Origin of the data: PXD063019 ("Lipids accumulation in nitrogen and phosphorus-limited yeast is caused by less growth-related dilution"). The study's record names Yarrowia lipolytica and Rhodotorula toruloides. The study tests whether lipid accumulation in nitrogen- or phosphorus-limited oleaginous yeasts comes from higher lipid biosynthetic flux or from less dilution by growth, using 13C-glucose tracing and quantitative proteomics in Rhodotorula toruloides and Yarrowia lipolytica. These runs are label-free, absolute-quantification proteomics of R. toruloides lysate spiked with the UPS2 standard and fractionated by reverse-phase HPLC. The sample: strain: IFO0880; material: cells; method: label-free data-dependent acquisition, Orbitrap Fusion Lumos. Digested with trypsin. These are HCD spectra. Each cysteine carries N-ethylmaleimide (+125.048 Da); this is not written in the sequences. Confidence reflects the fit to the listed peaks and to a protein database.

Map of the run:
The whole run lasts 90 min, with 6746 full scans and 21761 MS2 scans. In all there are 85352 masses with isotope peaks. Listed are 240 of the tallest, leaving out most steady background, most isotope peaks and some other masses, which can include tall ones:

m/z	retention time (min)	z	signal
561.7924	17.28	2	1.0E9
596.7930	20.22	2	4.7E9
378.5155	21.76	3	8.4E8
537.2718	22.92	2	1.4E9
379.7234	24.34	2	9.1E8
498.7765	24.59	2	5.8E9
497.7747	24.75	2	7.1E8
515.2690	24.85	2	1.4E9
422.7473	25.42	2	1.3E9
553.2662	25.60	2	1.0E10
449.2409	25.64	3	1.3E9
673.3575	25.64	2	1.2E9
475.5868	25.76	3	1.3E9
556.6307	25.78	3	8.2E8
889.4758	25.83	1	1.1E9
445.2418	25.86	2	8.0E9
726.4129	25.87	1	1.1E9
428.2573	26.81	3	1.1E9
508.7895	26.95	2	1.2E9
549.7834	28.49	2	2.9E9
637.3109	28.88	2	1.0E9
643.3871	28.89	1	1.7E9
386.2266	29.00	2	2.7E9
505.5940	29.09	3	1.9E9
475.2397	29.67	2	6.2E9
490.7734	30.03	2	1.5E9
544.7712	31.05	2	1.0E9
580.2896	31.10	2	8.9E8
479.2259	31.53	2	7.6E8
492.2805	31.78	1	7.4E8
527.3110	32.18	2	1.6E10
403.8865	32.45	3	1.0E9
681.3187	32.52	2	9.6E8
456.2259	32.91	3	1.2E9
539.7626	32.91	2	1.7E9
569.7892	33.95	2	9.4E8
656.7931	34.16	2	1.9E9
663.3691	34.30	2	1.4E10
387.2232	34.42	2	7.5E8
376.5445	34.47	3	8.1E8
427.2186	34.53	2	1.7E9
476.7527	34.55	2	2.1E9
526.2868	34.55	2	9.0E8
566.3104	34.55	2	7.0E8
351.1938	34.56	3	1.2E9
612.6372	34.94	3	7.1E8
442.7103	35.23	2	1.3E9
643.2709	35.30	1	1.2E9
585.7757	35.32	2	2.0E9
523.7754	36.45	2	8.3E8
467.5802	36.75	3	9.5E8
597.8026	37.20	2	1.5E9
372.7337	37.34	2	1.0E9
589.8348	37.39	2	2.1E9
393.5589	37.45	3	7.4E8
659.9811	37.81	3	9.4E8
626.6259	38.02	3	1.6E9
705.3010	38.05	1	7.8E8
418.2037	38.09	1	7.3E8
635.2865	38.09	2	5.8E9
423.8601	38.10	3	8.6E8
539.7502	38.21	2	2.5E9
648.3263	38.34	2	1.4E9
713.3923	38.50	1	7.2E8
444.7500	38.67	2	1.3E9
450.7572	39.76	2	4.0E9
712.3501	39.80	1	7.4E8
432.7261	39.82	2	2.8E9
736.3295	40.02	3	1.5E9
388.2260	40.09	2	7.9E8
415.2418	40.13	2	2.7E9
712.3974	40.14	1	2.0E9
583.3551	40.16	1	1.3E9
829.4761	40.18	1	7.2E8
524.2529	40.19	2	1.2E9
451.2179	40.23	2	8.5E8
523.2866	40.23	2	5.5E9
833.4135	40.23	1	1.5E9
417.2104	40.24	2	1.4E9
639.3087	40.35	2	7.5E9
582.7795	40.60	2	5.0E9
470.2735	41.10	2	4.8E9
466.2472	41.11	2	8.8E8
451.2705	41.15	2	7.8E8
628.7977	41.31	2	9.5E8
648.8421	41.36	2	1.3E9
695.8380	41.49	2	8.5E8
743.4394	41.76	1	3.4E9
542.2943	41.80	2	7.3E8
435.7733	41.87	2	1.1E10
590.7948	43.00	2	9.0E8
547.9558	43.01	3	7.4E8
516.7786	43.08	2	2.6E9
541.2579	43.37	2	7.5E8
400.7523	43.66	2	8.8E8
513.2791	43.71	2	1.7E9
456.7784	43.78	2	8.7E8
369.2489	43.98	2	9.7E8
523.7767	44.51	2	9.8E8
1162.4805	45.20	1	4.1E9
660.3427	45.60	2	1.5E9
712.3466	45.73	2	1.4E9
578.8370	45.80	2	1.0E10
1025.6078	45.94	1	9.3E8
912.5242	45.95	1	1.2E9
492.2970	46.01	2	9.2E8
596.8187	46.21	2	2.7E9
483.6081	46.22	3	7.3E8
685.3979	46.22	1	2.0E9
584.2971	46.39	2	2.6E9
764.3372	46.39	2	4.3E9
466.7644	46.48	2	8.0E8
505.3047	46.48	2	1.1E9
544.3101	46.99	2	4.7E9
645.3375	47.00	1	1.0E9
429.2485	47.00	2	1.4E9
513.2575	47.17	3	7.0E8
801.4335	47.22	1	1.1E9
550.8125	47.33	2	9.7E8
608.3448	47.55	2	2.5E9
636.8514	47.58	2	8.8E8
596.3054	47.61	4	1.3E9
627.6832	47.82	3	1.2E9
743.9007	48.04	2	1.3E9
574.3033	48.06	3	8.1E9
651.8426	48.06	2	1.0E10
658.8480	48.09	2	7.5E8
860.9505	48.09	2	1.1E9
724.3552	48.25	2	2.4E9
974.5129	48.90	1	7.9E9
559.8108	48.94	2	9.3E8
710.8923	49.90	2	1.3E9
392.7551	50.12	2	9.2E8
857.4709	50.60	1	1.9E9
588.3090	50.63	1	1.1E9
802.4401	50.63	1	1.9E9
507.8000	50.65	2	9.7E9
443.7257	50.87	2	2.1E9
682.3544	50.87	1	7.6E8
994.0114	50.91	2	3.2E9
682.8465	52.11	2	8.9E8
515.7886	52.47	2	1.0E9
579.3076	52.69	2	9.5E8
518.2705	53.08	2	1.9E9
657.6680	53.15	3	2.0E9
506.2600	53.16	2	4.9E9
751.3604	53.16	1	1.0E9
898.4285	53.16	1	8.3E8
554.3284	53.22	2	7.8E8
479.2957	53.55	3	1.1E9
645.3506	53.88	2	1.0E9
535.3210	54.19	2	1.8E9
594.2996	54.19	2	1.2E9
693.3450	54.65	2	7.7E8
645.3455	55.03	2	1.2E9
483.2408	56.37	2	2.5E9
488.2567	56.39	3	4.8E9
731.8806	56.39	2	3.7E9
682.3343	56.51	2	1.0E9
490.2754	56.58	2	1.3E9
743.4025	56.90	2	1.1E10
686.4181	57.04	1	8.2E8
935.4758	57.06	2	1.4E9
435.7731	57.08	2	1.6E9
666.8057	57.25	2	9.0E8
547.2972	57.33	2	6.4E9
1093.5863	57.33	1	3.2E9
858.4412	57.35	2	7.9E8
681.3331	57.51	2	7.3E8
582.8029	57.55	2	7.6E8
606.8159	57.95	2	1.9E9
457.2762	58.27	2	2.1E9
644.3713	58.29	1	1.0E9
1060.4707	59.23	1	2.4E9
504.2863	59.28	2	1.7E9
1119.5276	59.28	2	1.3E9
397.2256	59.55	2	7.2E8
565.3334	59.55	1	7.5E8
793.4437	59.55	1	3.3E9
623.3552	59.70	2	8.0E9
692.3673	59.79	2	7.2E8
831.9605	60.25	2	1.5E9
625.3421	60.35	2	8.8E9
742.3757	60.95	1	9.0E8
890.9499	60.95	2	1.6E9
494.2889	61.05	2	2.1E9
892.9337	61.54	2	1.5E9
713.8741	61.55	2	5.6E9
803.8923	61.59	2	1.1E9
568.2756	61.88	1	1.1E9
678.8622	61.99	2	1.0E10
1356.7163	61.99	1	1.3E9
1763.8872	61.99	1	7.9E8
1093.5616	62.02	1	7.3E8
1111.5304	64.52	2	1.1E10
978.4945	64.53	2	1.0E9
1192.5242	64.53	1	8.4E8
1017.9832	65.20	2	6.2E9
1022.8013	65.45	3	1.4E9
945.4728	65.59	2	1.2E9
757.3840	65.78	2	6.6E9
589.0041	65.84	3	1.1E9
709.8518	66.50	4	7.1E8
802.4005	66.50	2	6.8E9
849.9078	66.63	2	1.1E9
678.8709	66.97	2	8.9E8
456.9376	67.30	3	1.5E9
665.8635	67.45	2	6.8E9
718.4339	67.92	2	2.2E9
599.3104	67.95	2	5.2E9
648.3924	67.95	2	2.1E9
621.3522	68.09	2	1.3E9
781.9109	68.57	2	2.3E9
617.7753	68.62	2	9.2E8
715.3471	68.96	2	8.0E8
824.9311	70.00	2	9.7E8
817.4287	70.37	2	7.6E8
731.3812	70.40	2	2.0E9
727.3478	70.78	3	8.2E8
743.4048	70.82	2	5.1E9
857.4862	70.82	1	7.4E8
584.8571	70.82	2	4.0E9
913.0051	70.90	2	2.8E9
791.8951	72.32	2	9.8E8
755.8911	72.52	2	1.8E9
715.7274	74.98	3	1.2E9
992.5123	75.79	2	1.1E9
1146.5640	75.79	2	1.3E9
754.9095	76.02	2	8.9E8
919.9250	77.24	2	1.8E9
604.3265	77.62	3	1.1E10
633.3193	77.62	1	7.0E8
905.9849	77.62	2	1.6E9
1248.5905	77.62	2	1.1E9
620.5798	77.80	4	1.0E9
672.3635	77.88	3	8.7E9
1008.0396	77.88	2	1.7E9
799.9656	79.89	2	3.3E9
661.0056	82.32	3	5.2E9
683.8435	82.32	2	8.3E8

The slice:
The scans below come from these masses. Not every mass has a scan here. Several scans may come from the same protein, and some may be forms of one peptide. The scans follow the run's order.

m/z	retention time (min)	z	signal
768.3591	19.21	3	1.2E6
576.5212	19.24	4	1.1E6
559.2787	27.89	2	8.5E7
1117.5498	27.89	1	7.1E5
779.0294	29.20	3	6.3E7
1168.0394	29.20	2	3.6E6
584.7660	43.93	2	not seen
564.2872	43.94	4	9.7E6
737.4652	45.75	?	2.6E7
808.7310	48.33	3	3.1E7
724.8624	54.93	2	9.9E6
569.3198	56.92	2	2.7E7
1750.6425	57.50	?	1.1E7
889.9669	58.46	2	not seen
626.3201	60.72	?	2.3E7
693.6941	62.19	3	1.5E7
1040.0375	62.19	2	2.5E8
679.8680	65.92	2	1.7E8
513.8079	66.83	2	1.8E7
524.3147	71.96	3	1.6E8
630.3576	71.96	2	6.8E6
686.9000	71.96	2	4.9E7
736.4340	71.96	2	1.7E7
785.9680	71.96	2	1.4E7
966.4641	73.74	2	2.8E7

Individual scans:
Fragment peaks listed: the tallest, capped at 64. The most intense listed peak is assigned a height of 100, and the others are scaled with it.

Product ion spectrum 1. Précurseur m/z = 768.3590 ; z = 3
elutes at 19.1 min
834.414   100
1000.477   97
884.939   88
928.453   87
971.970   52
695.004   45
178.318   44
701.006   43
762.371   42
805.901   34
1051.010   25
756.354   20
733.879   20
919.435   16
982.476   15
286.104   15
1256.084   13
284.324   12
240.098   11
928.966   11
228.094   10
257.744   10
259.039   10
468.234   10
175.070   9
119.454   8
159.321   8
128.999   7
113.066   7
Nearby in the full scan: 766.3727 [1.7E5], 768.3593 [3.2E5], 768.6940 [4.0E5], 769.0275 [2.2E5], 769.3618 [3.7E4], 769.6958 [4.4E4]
Assignment: DSTGSSTGSGPSHVTHYRDQVK
Match confidence: good
Source protein: non-specific serine/threonine protein kinase (FGENESH: predicted gene_1.596, A0A0K3C8B4)
Fragment assignments:
834.414,y15++
1000.477,y19++
884.939,y16++
928.453,y17++
971.970,y18++
701.006,y20+++
805.901,y14++
1051.010,y20++
733.879,y12++
286.104,b3-H2O+
175.070,a2+

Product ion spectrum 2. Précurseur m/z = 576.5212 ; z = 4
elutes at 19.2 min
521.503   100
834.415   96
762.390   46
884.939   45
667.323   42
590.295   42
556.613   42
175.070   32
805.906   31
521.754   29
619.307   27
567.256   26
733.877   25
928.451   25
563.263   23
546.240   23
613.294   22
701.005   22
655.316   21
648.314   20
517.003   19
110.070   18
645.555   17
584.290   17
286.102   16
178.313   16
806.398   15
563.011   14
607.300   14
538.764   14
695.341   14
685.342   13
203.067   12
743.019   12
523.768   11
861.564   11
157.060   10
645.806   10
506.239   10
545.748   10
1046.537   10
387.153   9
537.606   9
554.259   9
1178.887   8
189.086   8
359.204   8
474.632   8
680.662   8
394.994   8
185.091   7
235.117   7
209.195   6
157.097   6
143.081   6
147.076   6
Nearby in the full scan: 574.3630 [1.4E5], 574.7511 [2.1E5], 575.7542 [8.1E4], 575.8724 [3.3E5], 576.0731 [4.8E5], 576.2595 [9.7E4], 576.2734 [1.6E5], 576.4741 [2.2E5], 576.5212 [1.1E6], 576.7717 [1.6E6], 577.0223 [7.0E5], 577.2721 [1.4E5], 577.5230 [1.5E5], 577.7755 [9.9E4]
The same neutral mass as scan 1, in a different charge state and at about the same time. Shared peaks include scan 1's y12++, y14++, y15++, y16++, y17++ and y20+++.
Assignment: DSTGSSTGSGPSHVTHYRDQVK
Match confidence: firm
Source protein: non-specific serine/threonine protein kinase (FGENESH: predicted gene_1.596, A0A0K3C8B4)
Fragment assignments:
834.415,y15++
762.390,y13++
884.939,y16++
667.323,y19+++
590.295,y16+++
556.613,y15+++
175.070,a2+
805.906,y14++
619.307,y17+++
733.877,y12++
928.451,y17++
701.005,y20+++
648.314,y18+++
110.070,imm H
286.102,b3-H2O+
203.067,b2+
523.768,y8++
1046.537,y8+
537.606,y14+++
189.086,int ST
185.091,int PS
157.097,int PS-CO

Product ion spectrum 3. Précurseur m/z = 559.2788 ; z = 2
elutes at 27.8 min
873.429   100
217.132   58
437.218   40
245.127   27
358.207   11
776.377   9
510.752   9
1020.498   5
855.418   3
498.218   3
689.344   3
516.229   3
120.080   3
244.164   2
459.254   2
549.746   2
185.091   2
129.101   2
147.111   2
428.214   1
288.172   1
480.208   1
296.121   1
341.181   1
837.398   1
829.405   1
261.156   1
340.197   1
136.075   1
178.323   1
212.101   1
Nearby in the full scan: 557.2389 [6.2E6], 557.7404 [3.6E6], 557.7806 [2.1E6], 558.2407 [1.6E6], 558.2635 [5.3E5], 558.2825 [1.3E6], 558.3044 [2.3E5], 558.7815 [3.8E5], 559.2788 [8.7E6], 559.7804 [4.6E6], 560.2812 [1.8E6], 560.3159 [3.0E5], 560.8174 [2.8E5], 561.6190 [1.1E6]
Assignment: PFPSETTPNK
Match confidence: firm
Source protein: Clu domain-containing protein (FGENESH: predicted gene_2.689, A0A0K3C7H3)
Fragment assignments:
873.429,y8+
217.132,a2+
437.218,y8++
245.127,b2+
358.207,y3+
776.377,y7+
510.752,y9++
1020.498,y9+
855.418,y8-H2O+
689.344,y6+
516.229,int PSETT
120.080,imm F
459.254,y4+
185.091,int PS
129.101,y1-H2O+
147.111,y1+
428.214,y8-H2O++
341.181,y3-NH3+
261.156,y2+
340.197,y3-H2O+
212.101,int PN

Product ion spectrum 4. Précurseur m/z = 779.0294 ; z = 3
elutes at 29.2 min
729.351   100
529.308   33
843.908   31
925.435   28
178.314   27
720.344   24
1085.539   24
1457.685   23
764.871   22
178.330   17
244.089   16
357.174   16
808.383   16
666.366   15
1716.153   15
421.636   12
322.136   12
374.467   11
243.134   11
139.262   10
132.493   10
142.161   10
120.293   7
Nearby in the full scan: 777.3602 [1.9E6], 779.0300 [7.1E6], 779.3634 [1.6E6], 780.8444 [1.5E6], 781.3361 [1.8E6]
Assignment: LENEYASAPSTSSSASSHPVASR
Match confidence: good
Source protein: non-specific serine/threonine protein kinase (FGENESH: predicted gene_1.596, A0A0K3C8B4)
Fragment assignments:
729.351,y15++
529.308,y5+
843.908,y18++
925.435,y19++
720.344,y15-H2O++
1085.539,y11+
1457.685,y15+
764.871,y16++
357.174,b3+
808.383,y17++
666.366,y6+
243.134,b2+

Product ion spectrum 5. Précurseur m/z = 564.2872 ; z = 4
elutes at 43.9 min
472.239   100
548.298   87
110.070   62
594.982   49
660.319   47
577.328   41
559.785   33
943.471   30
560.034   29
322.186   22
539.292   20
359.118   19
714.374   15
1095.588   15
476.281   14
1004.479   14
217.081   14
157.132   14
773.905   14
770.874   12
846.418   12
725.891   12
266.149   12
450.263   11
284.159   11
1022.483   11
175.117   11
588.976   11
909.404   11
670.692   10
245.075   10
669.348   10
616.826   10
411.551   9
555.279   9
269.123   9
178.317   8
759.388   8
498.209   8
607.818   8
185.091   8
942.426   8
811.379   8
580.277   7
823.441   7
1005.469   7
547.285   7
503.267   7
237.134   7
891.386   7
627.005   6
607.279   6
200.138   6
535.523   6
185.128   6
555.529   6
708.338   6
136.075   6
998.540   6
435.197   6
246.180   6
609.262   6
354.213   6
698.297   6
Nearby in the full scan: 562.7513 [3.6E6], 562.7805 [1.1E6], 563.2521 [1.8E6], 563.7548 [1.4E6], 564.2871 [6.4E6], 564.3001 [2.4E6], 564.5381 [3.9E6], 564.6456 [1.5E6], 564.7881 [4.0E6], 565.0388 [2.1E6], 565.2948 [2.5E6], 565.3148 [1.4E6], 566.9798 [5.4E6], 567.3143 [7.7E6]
Assignment: DENIHVNSLHPGNIHTSLTR
Match confidence: firm
Source protein: Short-chain dehydrogenase/reductase SDR family protein (FGENESH: predicted gene_8.195, A0A0K3CFI6)
Fragment assignments:
548.298,y10++
110.070,imm H
594.982,y16+++
577.328,y5+
559.785,prec-H2O++++
560.034,prec-NH3++++
539.292,y10-H2O++
359.118,b3+
1095.588,y10+
476.281,y4+
1004.479,b9-H2O+
217.081,a2+
773.905,y14++
770.874,b14++
1022.483,b9+
175.117,y1+
909.404,b8+
670.692,y18+++
245.075,b2+
616.826,y11++
411.551,y11+++
269.123,int PGN
607.818,y11-H2O++
580.277,b10++
823.441,y15++
1005.469,b9-NH3+
503.267,y18++++
237.134,int HV
891.386,b8-H2O+
998.540,y9+
609.262,b5+

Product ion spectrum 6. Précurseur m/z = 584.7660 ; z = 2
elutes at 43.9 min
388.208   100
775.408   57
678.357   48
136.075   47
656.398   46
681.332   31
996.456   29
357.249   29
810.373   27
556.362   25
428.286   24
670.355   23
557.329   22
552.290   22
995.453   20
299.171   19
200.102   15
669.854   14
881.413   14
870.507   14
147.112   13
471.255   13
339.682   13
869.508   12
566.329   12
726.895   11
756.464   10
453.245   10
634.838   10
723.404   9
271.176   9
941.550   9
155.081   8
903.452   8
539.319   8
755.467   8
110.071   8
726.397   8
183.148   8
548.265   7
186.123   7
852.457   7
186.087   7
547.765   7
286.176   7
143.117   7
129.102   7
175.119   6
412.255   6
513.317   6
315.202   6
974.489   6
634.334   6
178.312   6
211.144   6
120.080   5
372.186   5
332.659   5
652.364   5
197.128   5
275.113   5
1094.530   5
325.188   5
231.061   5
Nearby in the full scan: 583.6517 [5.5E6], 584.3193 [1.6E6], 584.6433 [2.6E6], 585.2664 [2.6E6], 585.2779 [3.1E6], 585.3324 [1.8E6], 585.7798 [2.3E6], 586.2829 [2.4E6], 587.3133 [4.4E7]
Assignment: DDYPPTSAFR
Match confidence: good
Source protein: Clu domain-containing protein (FGENESH: predicted gene_2.689, A0A0K3C7H3)
Fragment assignments:
388.208,y7++
775.408,y7+
678.357,y6+
136.075,imm Y
339.682,y6++
175.119,y1+
120.080,imm F
231.061,b2+

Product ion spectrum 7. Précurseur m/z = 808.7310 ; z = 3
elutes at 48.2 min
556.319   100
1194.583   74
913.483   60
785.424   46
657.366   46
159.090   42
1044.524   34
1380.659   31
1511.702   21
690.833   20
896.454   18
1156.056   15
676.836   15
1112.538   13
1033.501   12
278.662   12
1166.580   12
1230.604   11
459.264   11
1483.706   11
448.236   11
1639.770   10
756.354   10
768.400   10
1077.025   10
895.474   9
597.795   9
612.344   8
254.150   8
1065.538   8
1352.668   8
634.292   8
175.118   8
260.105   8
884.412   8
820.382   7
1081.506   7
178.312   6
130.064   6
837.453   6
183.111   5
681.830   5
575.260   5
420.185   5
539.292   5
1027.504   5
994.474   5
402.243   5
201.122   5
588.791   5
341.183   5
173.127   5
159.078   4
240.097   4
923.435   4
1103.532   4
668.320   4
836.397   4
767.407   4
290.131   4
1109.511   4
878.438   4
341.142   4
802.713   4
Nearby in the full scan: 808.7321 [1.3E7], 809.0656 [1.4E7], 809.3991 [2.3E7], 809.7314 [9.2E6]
Assignment: LSASPRPGAGGGGEWMQQTPGGGLR
Match confidence: firm
Source protein: Proteophosphoglycan ppg4 (FGENESH: predicted gene_11.111, A0A0K3CJB3)
Fragment assignments:
556.319,y6+
1194.583,b14+
913.483,y9+
785.424,y8+
657.366,y7+
159.090,imm W
1044.524,y10+
1380.659,b15+
1511.702,b16+
690.833,b15++
896.454,y9-NH3+
1156.056,y24++
1112.538,y23++
1033.501,y21++
278.662,y6++
1166.580,a14+
1230.604,y11+
459.264,y5+
1483.706,a16+
448.236,y9-H2O++
1639.770,b17+
756.354,b16++
768.400,y8-NH3+
1077.025,y22++
895.474,y9-H2O+
597.795,b14++
612.344,b6+
254.150,b3-H2O+
1065.538,b13+
1352.668,a15+
175.118,y1+
260.105,int MQ
884.412,b18++
820.382,b17++
837.453,b9+
183.111,b2-H2O+
681.830,b15-H2O++
539.292,y6-NH3+
1027.504,y10-NH3+
402.243,y4+
201.122,b2+
588.791,b14-H2O++
341.183,b4-H2O+
173.127,a2+
159.078,int SA
1103.532,y23-H2O++
767.407,y8-H2O+

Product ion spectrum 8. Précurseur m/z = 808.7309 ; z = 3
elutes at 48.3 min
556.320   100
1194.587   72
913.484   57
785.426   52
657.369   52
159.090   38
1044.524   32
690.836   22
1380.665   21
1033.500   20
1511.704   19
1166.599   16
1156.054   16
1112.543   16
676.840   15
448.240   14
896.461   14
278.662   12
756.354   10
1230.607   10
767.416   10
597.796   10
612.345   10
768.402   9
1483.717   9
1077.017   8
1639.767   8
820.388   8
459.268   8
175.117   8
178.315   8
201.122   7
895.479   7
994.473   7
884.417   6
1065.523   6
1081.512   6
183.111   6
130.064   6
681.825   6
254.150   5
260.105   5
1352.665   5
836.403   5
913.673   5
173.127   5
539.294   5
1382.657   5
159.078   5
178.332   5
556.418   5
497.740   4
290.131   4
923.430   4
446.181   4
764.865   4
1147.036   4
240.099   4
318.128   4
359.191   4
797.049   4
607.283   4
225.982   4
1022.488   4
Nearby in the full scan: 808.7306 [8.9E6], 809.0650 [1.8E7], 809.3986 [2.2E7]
Same precursor as scan 7 and at about the same time. Recurring here: that scan's y8+, y9+, y10+, y11+, y21++, y22++, y23++ and y24++.
Assignment: LSASPRPGAGGGGEWMQQTPGGGLR
Match confidence: firm
Source protein: Proteophosphoglycan ppg4 (FGENESH: predicted gene_11.111, A0A0K3CJB3)
Fragment assignments:
556.320,y6+
1194.587,b14+
913.484,y9+
785.426,y8+
657.369,y7+
159.090,imm W
1044.524,y10+
690.836,b15++
1380.665,b15+
1033.500,y21++
1511.704,b16+
1156.054,y24++
1112.543,y23++
448.240,y9-H2O++
896.461,y9-NH3+
278.662,y6++
756.354,b16++
1230.607,y11+
767.416,y8-H2O+
597.796,b14++
612.345,b6+
768.402,y8-NH3+
1483.717,a16+
1077.017,y22++
1639.767,b17+
820.388,b17++
459.268,y5+
175.117,y1+
201.122,b2+
895.479,y9-H2O+
884.417,b18++
183.111,b2-H2O+
681.825,b15-H2O++
254.150,b3-H2O+
260.105,int MQ
1352.665,a15+
173.127,a2+
539.294,y6-NH3+
159.078,int SA
290.131,int WM-CO
1147.036,y24-H2O++
318.128,int WM
359.191,b4+

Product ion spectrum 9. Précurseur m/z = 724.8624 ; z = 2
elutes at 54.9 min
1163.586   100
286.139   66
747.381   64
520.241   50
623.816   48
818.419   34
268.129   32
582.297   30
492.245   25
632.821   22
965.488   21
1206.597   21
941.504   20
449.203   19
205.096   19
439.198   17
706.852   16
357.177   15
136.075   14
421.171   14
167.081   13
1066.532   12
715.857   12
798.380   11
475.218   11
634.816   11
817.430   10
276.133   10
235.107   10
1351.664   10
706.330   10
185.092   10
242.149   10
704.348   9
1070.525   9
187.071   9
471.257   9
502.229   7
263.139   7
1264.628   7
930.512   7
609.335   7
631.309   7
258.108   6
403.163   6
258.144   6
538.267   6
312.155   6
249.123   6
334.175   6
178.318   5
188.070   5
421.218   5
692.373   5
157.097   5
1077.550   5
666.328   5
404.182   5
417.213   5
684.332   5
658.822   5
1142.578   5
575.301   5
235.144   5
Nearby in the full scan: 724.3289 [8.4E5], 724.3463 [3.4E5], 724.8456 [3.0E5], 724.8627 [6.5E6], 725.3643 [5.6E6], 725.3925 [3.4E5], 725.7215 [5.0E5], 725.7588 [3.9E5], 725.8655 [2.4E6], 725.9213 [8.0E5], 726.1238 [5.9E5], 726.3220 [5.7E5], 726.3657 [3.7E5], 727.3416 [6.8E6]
Assignment: PSTPTFAPVMSGTR
Match confidence: firm
Source protein: non-specific serine/threonine protein kinase (FGENESH: predicted gene_1.596, A0A0K3C8B4)
Fragment assignments:
1163.586,y11+
286.139,b3+
747.381,y7+
623.816,y12-H2O++
818.419,y8+
268.129,b3-H2O+
582.297,y11++
632.821,y12++
965.488,y9+
167.081,b2-H2O+
1066.532,y10+
715.857,prec-H2O++
1351.664,y13+
185.092,b2+
1264.628,y12+
631.309,b6+
258.144,a3+
249.123,int TF
157.097,a2+
417.213,int PTFA
684.332,b7-H2O+

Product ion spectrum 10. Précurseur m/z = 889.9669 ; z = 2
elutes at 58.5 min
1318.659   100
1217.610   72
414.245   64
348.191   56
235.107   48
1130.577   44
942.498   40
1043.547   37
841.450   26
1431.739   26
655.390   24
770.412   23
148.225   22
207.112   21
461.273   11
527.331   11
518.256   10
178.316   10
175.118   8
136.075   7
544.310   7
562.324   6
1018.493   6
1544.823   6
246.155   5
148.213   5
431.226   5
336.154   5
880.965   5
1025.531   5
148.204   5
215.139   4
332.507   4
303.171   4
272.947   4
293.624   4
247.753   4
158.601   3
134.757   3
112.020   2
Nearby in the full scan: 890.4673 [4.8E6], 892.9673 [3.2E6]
Assignment: AYLLTSSTTADQLPAAR
Match confidence: firm
Source protein: Clu domain-containing protein (FGENESH: predicted gene_2.689, A0A0K3C7H3)
Fragment assignments:
1318.659,y13+
1217.610,y12+
414.245,y4+
348.191,b3+
235.107,b2+
1130.577,y11+
942.498,y9+
1043.547,y10+
841.450,y8+
1431.739,y14+
655.390,y6+
770.412,y7+
207.112,a2+
461.273,b4+
527.331,y5+
175.118,y1+
136.075,imm Y
544.310,b5-H2O+
562.324,b5+
1544.823,y15+
246.155,y2+
880.965,prec-H2O++
1025.531,y10-H2O+
215.139,int LT

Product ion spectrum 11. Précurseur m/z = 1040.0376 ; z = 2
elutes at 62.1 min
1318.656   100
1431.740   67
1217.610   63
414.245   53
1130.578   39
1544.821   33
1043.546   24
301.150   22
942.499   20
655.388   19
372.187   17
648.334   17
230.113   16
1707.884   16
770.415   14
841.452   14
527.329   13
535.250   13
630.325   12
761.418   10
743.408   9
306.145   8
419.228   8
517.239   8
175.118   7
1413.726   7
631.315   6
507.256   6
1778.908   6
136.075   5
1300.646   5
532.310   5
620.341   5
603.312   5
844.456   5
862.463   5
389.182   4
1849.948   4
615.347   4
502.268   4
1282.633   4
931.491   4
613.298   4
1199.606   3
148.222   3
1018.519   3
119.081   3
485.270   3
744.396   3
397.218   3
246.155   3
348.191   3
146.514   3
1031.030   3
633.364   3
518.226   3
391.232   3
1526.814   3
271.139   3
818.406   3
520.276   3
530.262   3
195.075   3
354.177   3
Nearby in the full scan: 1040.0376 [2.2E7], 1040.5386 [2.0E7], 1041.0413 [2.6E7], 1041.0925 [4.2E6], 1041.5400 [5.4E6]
Against scan 10, this peptide measures about 300.14 Da heavier. Recurring here: scan 10's y8+, y9+, y10+, y11+, y12+, y13+, y14+ and y15+. Moved by the same mass: that scan's b2+ to 535.250 (b5+ here), b3+ to 648.334 (b6+ here), b4+ to 761.418 (b7+ here), b5+ to 862.463 (b8+ here).
Assignment: TQAAYLLTSSTTADQLPAAR
Match confidence: firm
Source protein: Clu domain-containing protein (FGENESH: predicted gene_2.689, A0A0K3C7H3)
Fragment assignments:
1318.656,y13+
1431.740,y14+
1217.610,y12+
414.245,y4+
1130.578,y11+
1544.821,y15+
1043.546,y10+
301.150,b3+
942.499,y9+
655.388,y6+
372.187,b4+
648.334,b6+
230.113,b2+
1707.884,y16+
770.415,y7+
841.452,y8+
527.329,y5+
535.250,b5+
630.325,b6-H2O+
761.418,b7+
743.408,b7-H2O+
306.145,int AAY
419.228,int AAYL
517.239,b5-H2O+
175.118,y1+
1413.726,y14-H2O+
507.256,a5+
136.075,imm Y
1300.646,y13-H2O+
620.341,a6+
844.456,b8-H2O+
862.463,b8+
1849.948,y18+
931.491,b9-H2O+
1199.606,y12-H2O+
1018.519,b10-H2O+
744.396,b7-NH3+
397.218,y4-NH3+
246.155,y2+
348.191,int AYL
1031.030,prec-H2O++
518.226,b5-NH3+
1526.814,y15-H2O+
271.139,int QAA
354.177,b4-H2O+

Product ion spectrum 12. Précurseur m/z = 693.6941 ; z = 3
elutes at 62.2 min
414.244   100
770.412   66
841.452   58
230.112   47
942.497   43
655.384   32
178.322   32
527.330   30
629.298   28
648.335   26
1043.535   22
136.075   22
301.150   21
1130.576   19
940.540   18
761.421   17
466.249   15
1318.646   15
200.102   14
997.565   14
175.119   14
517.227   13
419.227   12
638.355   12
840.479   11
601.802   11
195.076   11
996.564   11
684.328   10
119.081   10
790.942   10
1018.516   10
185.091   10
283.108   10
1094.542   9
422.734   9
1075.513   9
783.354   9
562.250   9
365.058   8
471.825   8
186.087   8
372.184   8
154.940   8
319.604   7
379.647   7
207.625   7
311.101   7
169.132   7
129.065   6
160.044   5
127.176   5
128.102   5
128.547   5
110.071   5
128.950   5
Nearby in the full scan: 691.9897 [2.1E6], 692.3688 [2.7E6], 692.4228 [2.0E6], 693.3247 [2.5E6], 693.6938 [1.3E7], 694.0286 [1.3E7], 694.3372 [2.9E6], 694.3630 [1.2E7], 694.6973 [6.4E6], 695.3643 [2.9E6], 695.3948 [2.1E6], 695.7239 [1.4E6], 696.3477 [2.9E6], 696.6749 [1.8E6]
The same neutral mass as scan 11, at another charge and at about the same time. The peaks in common include that scan's y5+, y6+, y7+, y8+, y9+, y10+, y11+ and y13+.
Assignment: TQAAYLLTSSTTADQLPAAR
Match confidence: firm
Source protein: Clu domain-containing protein (FGENESH: predicted gene_2.689, A0A0K3C7H3)
Fragment assignments:
414.244,y4+
770.412,y7+
841.452,y8+
230.112,b2+
942.497,y9+
655.384,y6+
527.330,y5+
648.335,b6+
1043.535,y10+
136.075,imm Y
301.150,b3+
1130.576,y11+
761.421,b7+
1318.646,y13+
200.102,int QA
175.119,y1+
419.227,int AAYL
638.355,y6-NH3+
1018.516,b10-H2O+
372.184,b4+
207.625,y4++

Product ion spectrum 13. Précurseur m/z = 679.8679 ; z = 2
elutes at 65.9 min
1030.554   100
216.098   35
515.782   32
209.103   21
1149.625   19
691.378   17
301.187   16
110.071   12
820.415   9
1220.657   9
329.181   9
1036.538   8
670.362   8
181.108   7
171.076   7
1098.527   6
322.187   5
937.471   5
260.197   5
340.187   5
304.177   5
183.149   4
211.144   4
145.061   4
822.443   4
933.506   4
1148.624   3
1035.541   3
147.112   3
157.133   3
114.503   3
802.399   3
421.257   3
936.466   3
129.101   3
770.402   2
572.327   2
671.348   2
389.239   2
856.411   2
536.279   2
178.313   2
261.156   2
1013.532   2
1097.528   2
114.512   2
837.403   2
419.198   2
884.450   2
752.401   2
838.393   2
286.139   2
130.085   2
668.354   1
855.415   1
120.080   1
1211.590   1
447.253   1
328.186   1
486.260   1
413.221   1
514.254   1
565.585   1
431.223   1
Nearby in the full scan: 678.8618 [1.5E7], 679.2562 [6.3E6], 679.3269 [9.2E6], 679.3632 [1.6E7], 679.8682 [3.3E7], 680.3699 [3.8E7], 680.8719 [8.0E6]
Assignment: SGAIPIEPFSVNK
Match confidence: firm
Source protein: Elongation factor 1 alpha-like protein (FGENESH: predicted gene_6.338, A0A0K3CGA3)
Fragment assignments:
1030.554,y9+
216.098,b3+
515.782,y9++
691.378,y6+
301.187,a4+
820.415,y7+
329.181,b4+
340.187,int PIE
183.149,int IP-CO
211.144,int IP
145.061,b2+
933.506,y8+
147.112,y1+
802.399,y7-H2O+
129.101,y1-H2O+
572.327,y10++
671.348,prec-NH3++
261.156,y2+
1013.532,y9-NH3+
130.085,y1-NH3+
668.354,b7+
120.080,imm F
447.253,y4+
Likely co-fragmented peptide: HALVDMSTIELK/2 at m/z 678.86, with b2+ 209.103, y2+ 260.197, b3+ 322.187, y3+ 389.239, b4+ 421.257, b5+ 536.279, y8+ 936.466, y9+ 1035.541, b10+ 1097.528, y10+ 1148.624

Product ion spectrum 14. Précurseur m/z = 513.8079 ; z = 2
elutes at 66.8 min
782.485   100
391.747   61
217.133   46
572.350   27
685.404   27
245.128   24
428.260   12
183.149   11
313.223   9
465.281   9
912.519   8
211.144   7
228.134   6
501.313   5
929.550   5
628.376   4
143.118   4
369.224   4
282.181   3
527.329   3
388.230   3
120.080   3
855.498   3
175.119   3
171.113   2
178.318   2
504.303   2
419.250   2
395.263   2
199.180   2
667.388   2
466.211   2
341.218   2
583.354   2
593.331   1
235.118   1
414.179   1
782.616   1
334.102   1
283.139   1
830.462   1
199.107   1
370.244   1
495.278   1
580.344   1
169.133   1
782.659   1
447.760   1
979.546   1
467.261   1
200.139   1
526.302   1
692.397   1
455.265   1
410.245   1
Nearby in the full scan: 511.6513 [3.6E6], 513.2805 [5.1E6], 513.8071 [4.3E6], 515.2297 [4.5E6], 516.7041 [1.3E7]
Assignment: PFPIALVNR
Match confidence: firm
Source protein: PLD phosphodiesterase domain-containing protein (AAT19DRAFT_10310, A0A2T0A0C4)
Fragment assignments:
782.485,y7+
391.747,y7++
217.133,a2+
572.350,y5+
245.128,b2+
183.149,int PI-CO
465.281,y8++
211.144,int PI
501.313,y4+
929.550,y8+
282.181,int PIA
388.230,y3+
120.080,imm F
175.119,y1+
395.263,int PIAL
526.302,b5+
455.265,b4+

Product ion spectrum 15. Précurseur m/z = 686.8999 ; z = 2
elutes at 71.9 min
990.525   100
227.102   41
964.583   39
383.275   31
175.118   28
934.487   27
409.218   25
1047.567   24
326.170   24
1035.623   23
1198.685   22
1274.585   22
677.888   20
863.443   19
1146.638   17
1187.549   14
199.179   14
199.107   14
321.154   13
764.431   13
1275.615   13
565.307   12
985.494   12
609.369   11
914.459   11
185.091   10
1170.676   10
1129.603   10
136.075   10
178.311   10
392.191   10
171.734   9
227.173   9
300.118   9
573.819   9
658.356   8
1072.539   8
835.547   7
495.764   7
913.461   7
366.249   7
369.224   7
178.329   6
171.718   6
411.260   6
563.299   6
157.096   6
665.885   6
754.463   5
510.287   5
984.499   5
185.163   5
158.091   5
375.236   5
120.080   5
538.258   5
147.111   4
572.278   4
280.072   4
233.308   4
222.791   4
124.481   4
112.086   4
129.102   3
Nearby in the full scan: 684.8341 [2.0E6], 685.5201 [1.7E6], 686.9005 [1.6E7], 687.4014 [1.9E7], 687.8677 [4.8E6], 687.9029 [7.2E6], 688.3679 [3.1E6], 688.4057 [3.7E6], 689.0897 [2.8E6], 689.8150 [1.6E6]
Assignment: LLRPELLEAYR
Match confidence: firm
Source protein: Clu domain-containing protein (FGENESH: predicted gene_2.689, A0A0K3C7H3)
Fragment assignments:
990.525,y8+
227.102,int PE
964.583,b8+
383.275,b3+
175.118,y1+
409.218,y3+
326.170,y5++
1035.623,b9+
1198.685,b10+
677.888,prec-H2O++
1146.638,y9+
199.179,a2+
199.107,int PE-CO
321.154,y2-NH3+
764.431,y6+
565.307,y9-NH3++
609.369,b5+
1129.603,y9-NH3+
136.075,imm Y
392.191,y3-NH3+
227.173,b2+
573.819,y9++
835.547,b7+
495.764,y8++
366.249,b3-NH3+
158.091,y1-NH3+
538.258,y4+
112.086,imm R-NH3

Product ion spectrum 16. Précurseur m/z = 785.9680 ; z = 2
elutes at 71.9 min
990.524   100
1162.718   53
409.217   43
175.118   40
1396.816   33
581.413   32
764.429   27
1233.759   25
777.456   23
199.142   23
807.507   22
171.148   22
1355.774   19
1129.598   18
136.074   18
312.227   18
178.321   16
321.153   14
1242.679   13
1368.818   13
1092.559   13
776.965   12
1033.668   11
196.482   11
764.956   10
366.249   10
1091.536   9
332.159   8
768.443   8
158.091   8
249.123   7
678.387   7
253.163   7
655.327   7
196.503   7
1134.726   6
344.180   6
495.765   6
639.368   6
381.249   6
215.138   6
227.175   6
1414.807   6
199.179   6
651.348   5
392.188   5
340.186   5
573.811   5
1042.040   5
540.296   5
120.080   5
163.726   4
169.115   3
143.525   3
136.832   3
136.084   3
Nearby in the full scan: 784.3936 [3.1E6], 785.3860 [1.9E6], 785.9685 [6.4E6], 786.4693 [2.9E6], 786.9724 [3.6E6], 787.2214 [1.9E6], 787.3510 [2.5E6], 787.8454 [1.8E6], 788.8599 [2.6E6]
Against scan 15, the neutral mass is about 198.14 Da heavier. The two peak together, so the shorter may have broken off the longer in the ion source. Shared peaks include that scan's y1+, y3+, y6+, y8+, y8++ and y9++. Moved by the same mass: that scan's b3+ to 581.413 (b5+ here), b5+ to 807.507 (b7+ here), b7+ to 1033.668 (b9+ here), b8+ to 1162.718 (b10+ here), b9+ to 1233.759 (b11+ here).
Assignment: VVLLRPELLEAYR
Match confidence: firm
Source protein: Clu domain-containing protein (FGENESH: predicted gene_2.689, A0A0K3C7H3)
Fragment assignments:
990.524,y8+
1162.718,b10+
409.217,y3+
175.118,y1+
1396.816,b12+
581.413,b5+
764.429,y6+
1233.759,b11+
777.456,prec-NH3++
199.142,b2+
807.507,b7+
171.148,a2+
1355.774,y11-NH3+
1129.598,y9-NH3+
136.074,imm Y
312.227,b3+
321.153,y2-NH3+
1242.679,y10-NH3+
1368.818,a12+
776.965,prec-H2O++
1033.668,b9+
158.091,y1-NH3+
678.387,y11-NH3++
1134.726,a10+
495.765,y8++
227.175,int LL
199.179,int LL-CO
651.348,y5+
392.188,y3-NH3+
340.186,int PEL
573.811,y9++

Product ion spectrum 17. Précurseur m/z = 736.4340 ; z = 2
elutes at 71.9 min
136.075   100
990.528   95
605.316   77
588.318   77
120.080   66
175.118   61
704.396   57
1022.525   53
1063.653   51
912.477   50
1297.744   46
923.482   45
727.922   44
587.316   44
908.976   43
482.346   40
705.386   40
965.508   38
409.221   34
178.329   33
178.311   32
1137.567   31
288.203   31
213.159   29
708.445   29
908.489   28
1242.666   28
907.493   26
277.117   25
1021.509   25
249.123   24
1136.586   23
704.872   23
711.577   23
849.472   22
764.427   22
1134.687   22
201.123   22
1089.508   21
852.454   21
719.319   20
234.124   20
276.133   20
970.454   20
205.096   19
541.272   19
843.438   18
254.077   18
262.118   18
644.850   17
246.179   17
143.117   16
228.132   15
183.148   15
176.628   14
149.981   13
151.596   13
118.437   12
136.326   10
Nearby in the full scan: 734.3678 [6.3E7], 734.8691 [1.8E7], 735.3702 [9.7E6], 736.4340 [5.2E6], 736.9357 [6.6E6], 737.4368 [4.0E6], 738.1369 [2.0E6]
Compared with scan 16, this peptide measures about 99.07 Da lighter. The two peak together, so the shorter may have broken off the longer in the ion source. The peaks in common include scan 16's y1+, y3+, y6+ and y8+. Moved by the same mass: scan 16's b3+ to 213.159 (b2+ here), b5+ to 482.346 (b4+ here), b7+ to 708.445 (b6+ here), b10+ to 1063.653 (b9+ here), b11+ to 1134.687 (b10+ here).
Assignment: VLLRPELLEAYR
Match confidence: firm
Source protein: Clu domain-containing protein (FGENESH: predicted gene_2.689, A0A0K3C7H3)
Fragment assignments:
136.075,imm Y
990.528,y8+
175.118,y1+
1063.653,b9+
1297.744,b11+
727.922,prec-NH3++
482.346,b4+
409.221,y3+
213.159,b2+
708.445,b6+
1242.666,y10-NH3+
764.427,y6+
1134.687,b10+

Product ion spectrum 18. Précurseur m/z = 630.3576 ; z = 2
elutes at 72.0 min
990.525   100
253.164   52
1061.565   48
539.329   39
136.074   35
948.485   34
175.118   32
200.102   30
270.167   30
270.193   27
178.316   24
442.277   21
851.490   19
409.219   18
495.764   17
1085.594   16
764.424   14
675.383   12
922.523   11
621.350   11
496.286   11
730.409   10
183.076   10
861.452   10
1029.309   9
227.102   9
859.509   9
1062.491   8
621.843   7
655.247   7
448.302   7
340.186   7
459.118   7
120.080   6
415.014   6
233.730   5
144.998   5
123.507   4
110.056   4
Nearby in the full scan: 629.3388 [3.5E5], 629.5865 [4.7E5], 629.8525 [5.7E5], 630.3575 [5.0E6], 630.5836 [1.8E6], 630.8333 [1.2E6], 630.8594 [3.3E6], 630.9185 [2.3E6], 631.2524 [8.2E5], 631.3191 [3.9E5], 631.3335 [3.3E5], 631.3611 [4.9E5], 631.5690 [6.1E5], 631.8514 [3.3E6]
Compared with scan 15, this peptide measures about 113.08 Da lighter. The two peak together, so the shorter may have broken off the longer in the ion source. Shared peaks include that scan's y1+, y3+, y6+, y8+ and y8++. Moved by the same mass: scan 15's b3+ to 270.193 (b2+ here), b5+ to 496.286 (b4+ here), b8+ to 851.490 (b7+ here), b9+ to 922.523 (b8+ here), b10+ to 1085.594 (b9+ here).
Assignment: LRPELLEAYR
Match confidence: firm
Source protein: Clu domain-containing protein (FGENESH: predicted gene_2.689, A0A0K3C7H3)
Fragment assignments:
990.525,y8+
253.164,b2-NH3+
136.074,imm Y
175.118,y1+
270.193,b2+
851.490,b7+
409.219,y3+
495.764,y8++
1085.594,b9+
764.424,y6+
922.523,b8+
621.350,prec-H2O++
496.286,b4+
227.102,int PE
621.843,prec-NH3++
340.186,int PEL

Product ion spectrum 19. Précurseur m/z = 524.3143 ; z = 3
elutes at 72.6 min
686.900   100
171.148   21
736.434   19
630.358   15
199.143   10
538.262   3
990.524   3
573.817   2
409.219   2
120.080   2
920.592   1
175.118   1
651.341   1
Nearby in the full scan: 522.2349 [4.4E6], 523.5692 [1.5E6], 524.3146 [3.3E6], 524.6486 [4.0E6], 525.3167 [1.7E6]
The same neutral mass as scan 16, at another charge. Shared peaks include scan 16's b2+, y1+, y3+, y5+, y8+ and y9++.
Assignment: VVLLRPELLEAYR
Match confidence: firm
Source protein: Clu domain-containing protein (FGENESH: predicted gene_2.689, A0A0K3C7H3)
Fragment assignments:
686.900,y11++
171.148,a2+
736.434,y12++
630.358,y10++
199.143,b2+
538.262,y4+
990.524,y8+
573.817,y9++
409.219,y3+
920.592,b8+
175.118,y1+
651.341,y5+

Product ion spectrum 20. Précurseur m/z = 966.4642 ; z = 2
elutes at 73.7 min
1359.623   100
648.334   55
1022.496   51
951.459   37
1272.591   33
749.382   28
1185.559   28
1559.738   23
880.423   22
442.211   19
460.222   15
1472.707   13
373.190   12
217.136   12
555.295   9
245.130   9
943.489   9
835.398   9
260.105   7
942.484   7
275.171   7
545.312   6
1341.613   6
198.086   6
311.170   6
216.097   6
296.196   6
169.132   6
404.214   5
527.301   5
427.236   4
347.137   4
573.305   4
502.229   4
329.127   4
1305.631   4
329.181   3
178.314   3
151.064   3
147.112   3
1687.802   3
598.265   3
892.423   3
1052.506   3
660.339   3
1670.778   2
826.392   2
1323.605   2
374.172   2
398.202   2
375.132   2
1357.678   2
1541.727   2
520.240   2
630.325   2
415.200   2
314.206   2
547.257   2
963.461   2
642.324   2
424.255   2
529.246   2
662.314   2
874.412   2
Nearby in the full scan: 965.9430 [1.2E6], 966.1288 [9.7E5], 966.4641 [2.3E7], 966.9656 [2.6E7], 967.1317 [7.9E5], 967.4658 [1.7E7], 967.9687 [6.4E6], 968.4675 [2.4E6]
Assignment: LMQSISSYAAMTPFEGAK
Match confidence: firm
Source protein: Short-chain dehydrogenase/reductase SDR family protein (FGENESH: predicted gene_8.195, A0A0K3CFI6)
Fragment assignments:
1359.623,y13+
648.334,y6+
1022.496,y10+
951.459,y9+
1272.591,y12+
749.382,y7+
1185.559,y11+
1559.738,y15+
880.423,y8+
442.211,b4-H2O+
460.222,b4+
1472.707,y14+
373.190,b3+
217.136,a2+
555.295,b5-H2O+
245.130,b2+
835.398,y16-H2O++
260.105,int MQ
275.171,y3+
545.312,a5+
1341.613,y13-H2O+
198.086,int QS-H2O
311.170,int QSI-H2O
216.097,int QS
404.214,y4+
347.137,int MQS
573.305,b5+
502.229,int PFEGA
329.127,int MQS-H2O
329.181,int QSI
147.112,y1+
1687.802,y16+
892.423,b8-H2O+
1052.506,b10+
660.339,b6+
1670.778,y16-NH3+
374.172,int PFE
1541.727,y15-H2O+
630.325,y6-H2O+
963.461,b9-H2O+
642.324,b6-H2O+

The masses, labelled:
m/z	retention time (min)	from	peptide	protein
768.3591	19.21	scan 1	DSTGSSTGSGPSHVTHYRDQVK	non-specific serine/threonine protein kinase (A0A0K3C8B4)
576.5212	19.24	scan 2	DSTGSSTGSGPSHVTHYRDQVK	non-specific serine/threonine protein kinase (A0A0K3C8B4)
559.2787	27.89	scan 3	PFPSETTPNK	Clu domain-containing protein (A0A0K3C7H3)
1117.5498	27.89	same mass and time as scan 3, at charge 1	PFPSETTPNK	Clu domain-containing protein (A0A0K3C7H3)
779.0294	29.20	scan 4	LENEYASAPSTSSSASSHPVASR	non-specific serine/threonine protein kinase (A0A0K3C8B4)
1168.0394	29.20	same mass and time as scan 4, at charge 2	LENEYASAPSTSSSASSHPVASR	non-specific serine/threonine protein kinase (A0A0K3C8B4)
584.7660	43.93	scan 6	DDYPPTSAFR	Clu domain-containing protein (A0A0K3C7H3)
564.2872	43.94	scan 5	DENIHVNSLHPGNIHTSLTR	Short-chain dehydrogenase/reductase SDR family protein (A0A0K3CFI6)
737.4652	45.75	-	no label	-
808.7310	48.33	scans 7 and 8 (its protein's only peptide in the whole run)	LSASPRPGAGGGGEWMQQTPGGGLR	Proteophosphoglycan ppg4 (A0A0K3CJB3) (rests on one peptide)
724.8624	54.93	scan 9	PSTPTFAPVMSGTR	non-specific serine/threonine protein kinase (A0A0K3C8B4)
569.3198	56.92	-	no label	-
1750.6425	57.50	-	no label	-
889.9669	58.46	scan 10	AYLLTSSTTADQLPAAR	Clu domain-containing protein (A0A0K3C7H3)
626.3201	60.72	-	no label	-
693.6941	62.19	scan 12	TQAAYLLTSSTTADQLPAAR	Clu domain-containing protein (A0A0K3C7H3)
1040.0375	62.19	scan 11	TQAAYLLTSSTTADQLPAAR	Clu domain-containing protein (A0A0K3C7H3)
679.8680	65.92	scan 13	SGAIPIEPFSVNK	Elongation factor 1 alpha-like protein (A0A0K3CGA3)
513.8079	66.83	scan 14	PFPIALVNR	PLD phosphodiesterase domain-containing protein (A0A2T0A0C4)
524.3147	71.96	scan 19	VVLLRPELLEAYR	Clu domain-containing protein (A0A0K3C7H3)
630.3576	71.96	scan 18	LRPELLEAYR	Clu domain-containing protein (A0A0K3C7H3)
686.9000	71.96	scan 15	LLRPELLEAYR	Clu domain-containing protein (A0A0K3C7H3)
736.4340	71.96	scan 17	VLLRPELLEAYR	Clu domain-containing protein (A0A0K3C7H3)
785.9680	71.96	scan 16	VVLLRPELLEAYR	Clu domain-containing protein (A0A0K3C7H3)
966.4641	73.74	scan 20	LMQSISSYAAMTPFEGAK	Short-chain dehydrogenase/reductase SDR family protein (A0A0K3CFI6)

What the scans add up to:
- Scans 1, 2, 4 and 9: 3 peptides of non-specific serine/threonine protein kinase (FGENESH: predicted gene_1.596, A0A0K3C8B4). These scans cover residues 343-365, 1084-1105 and 1145-1158 of its 1252 residues.
- Scans 3, 6, 10, 11, 12, 15, 16, 17, 18 and 19: 8 peptides of Clu domain-containing protein (FGENESH: predicted gene_2.689, A0A0K3C7H3). These scans cover residues 455-474, 656-675 and 775-787 of its 1531 residues.
- Scans 5 and 20: 2 peptides of Short-chain dehydrogenase/reductase SDR family protein (FGENESH: predicted gene_8.195, A0A0K3CFI6). These scans cover residues 219-238 and 250-267 of its 327 residues.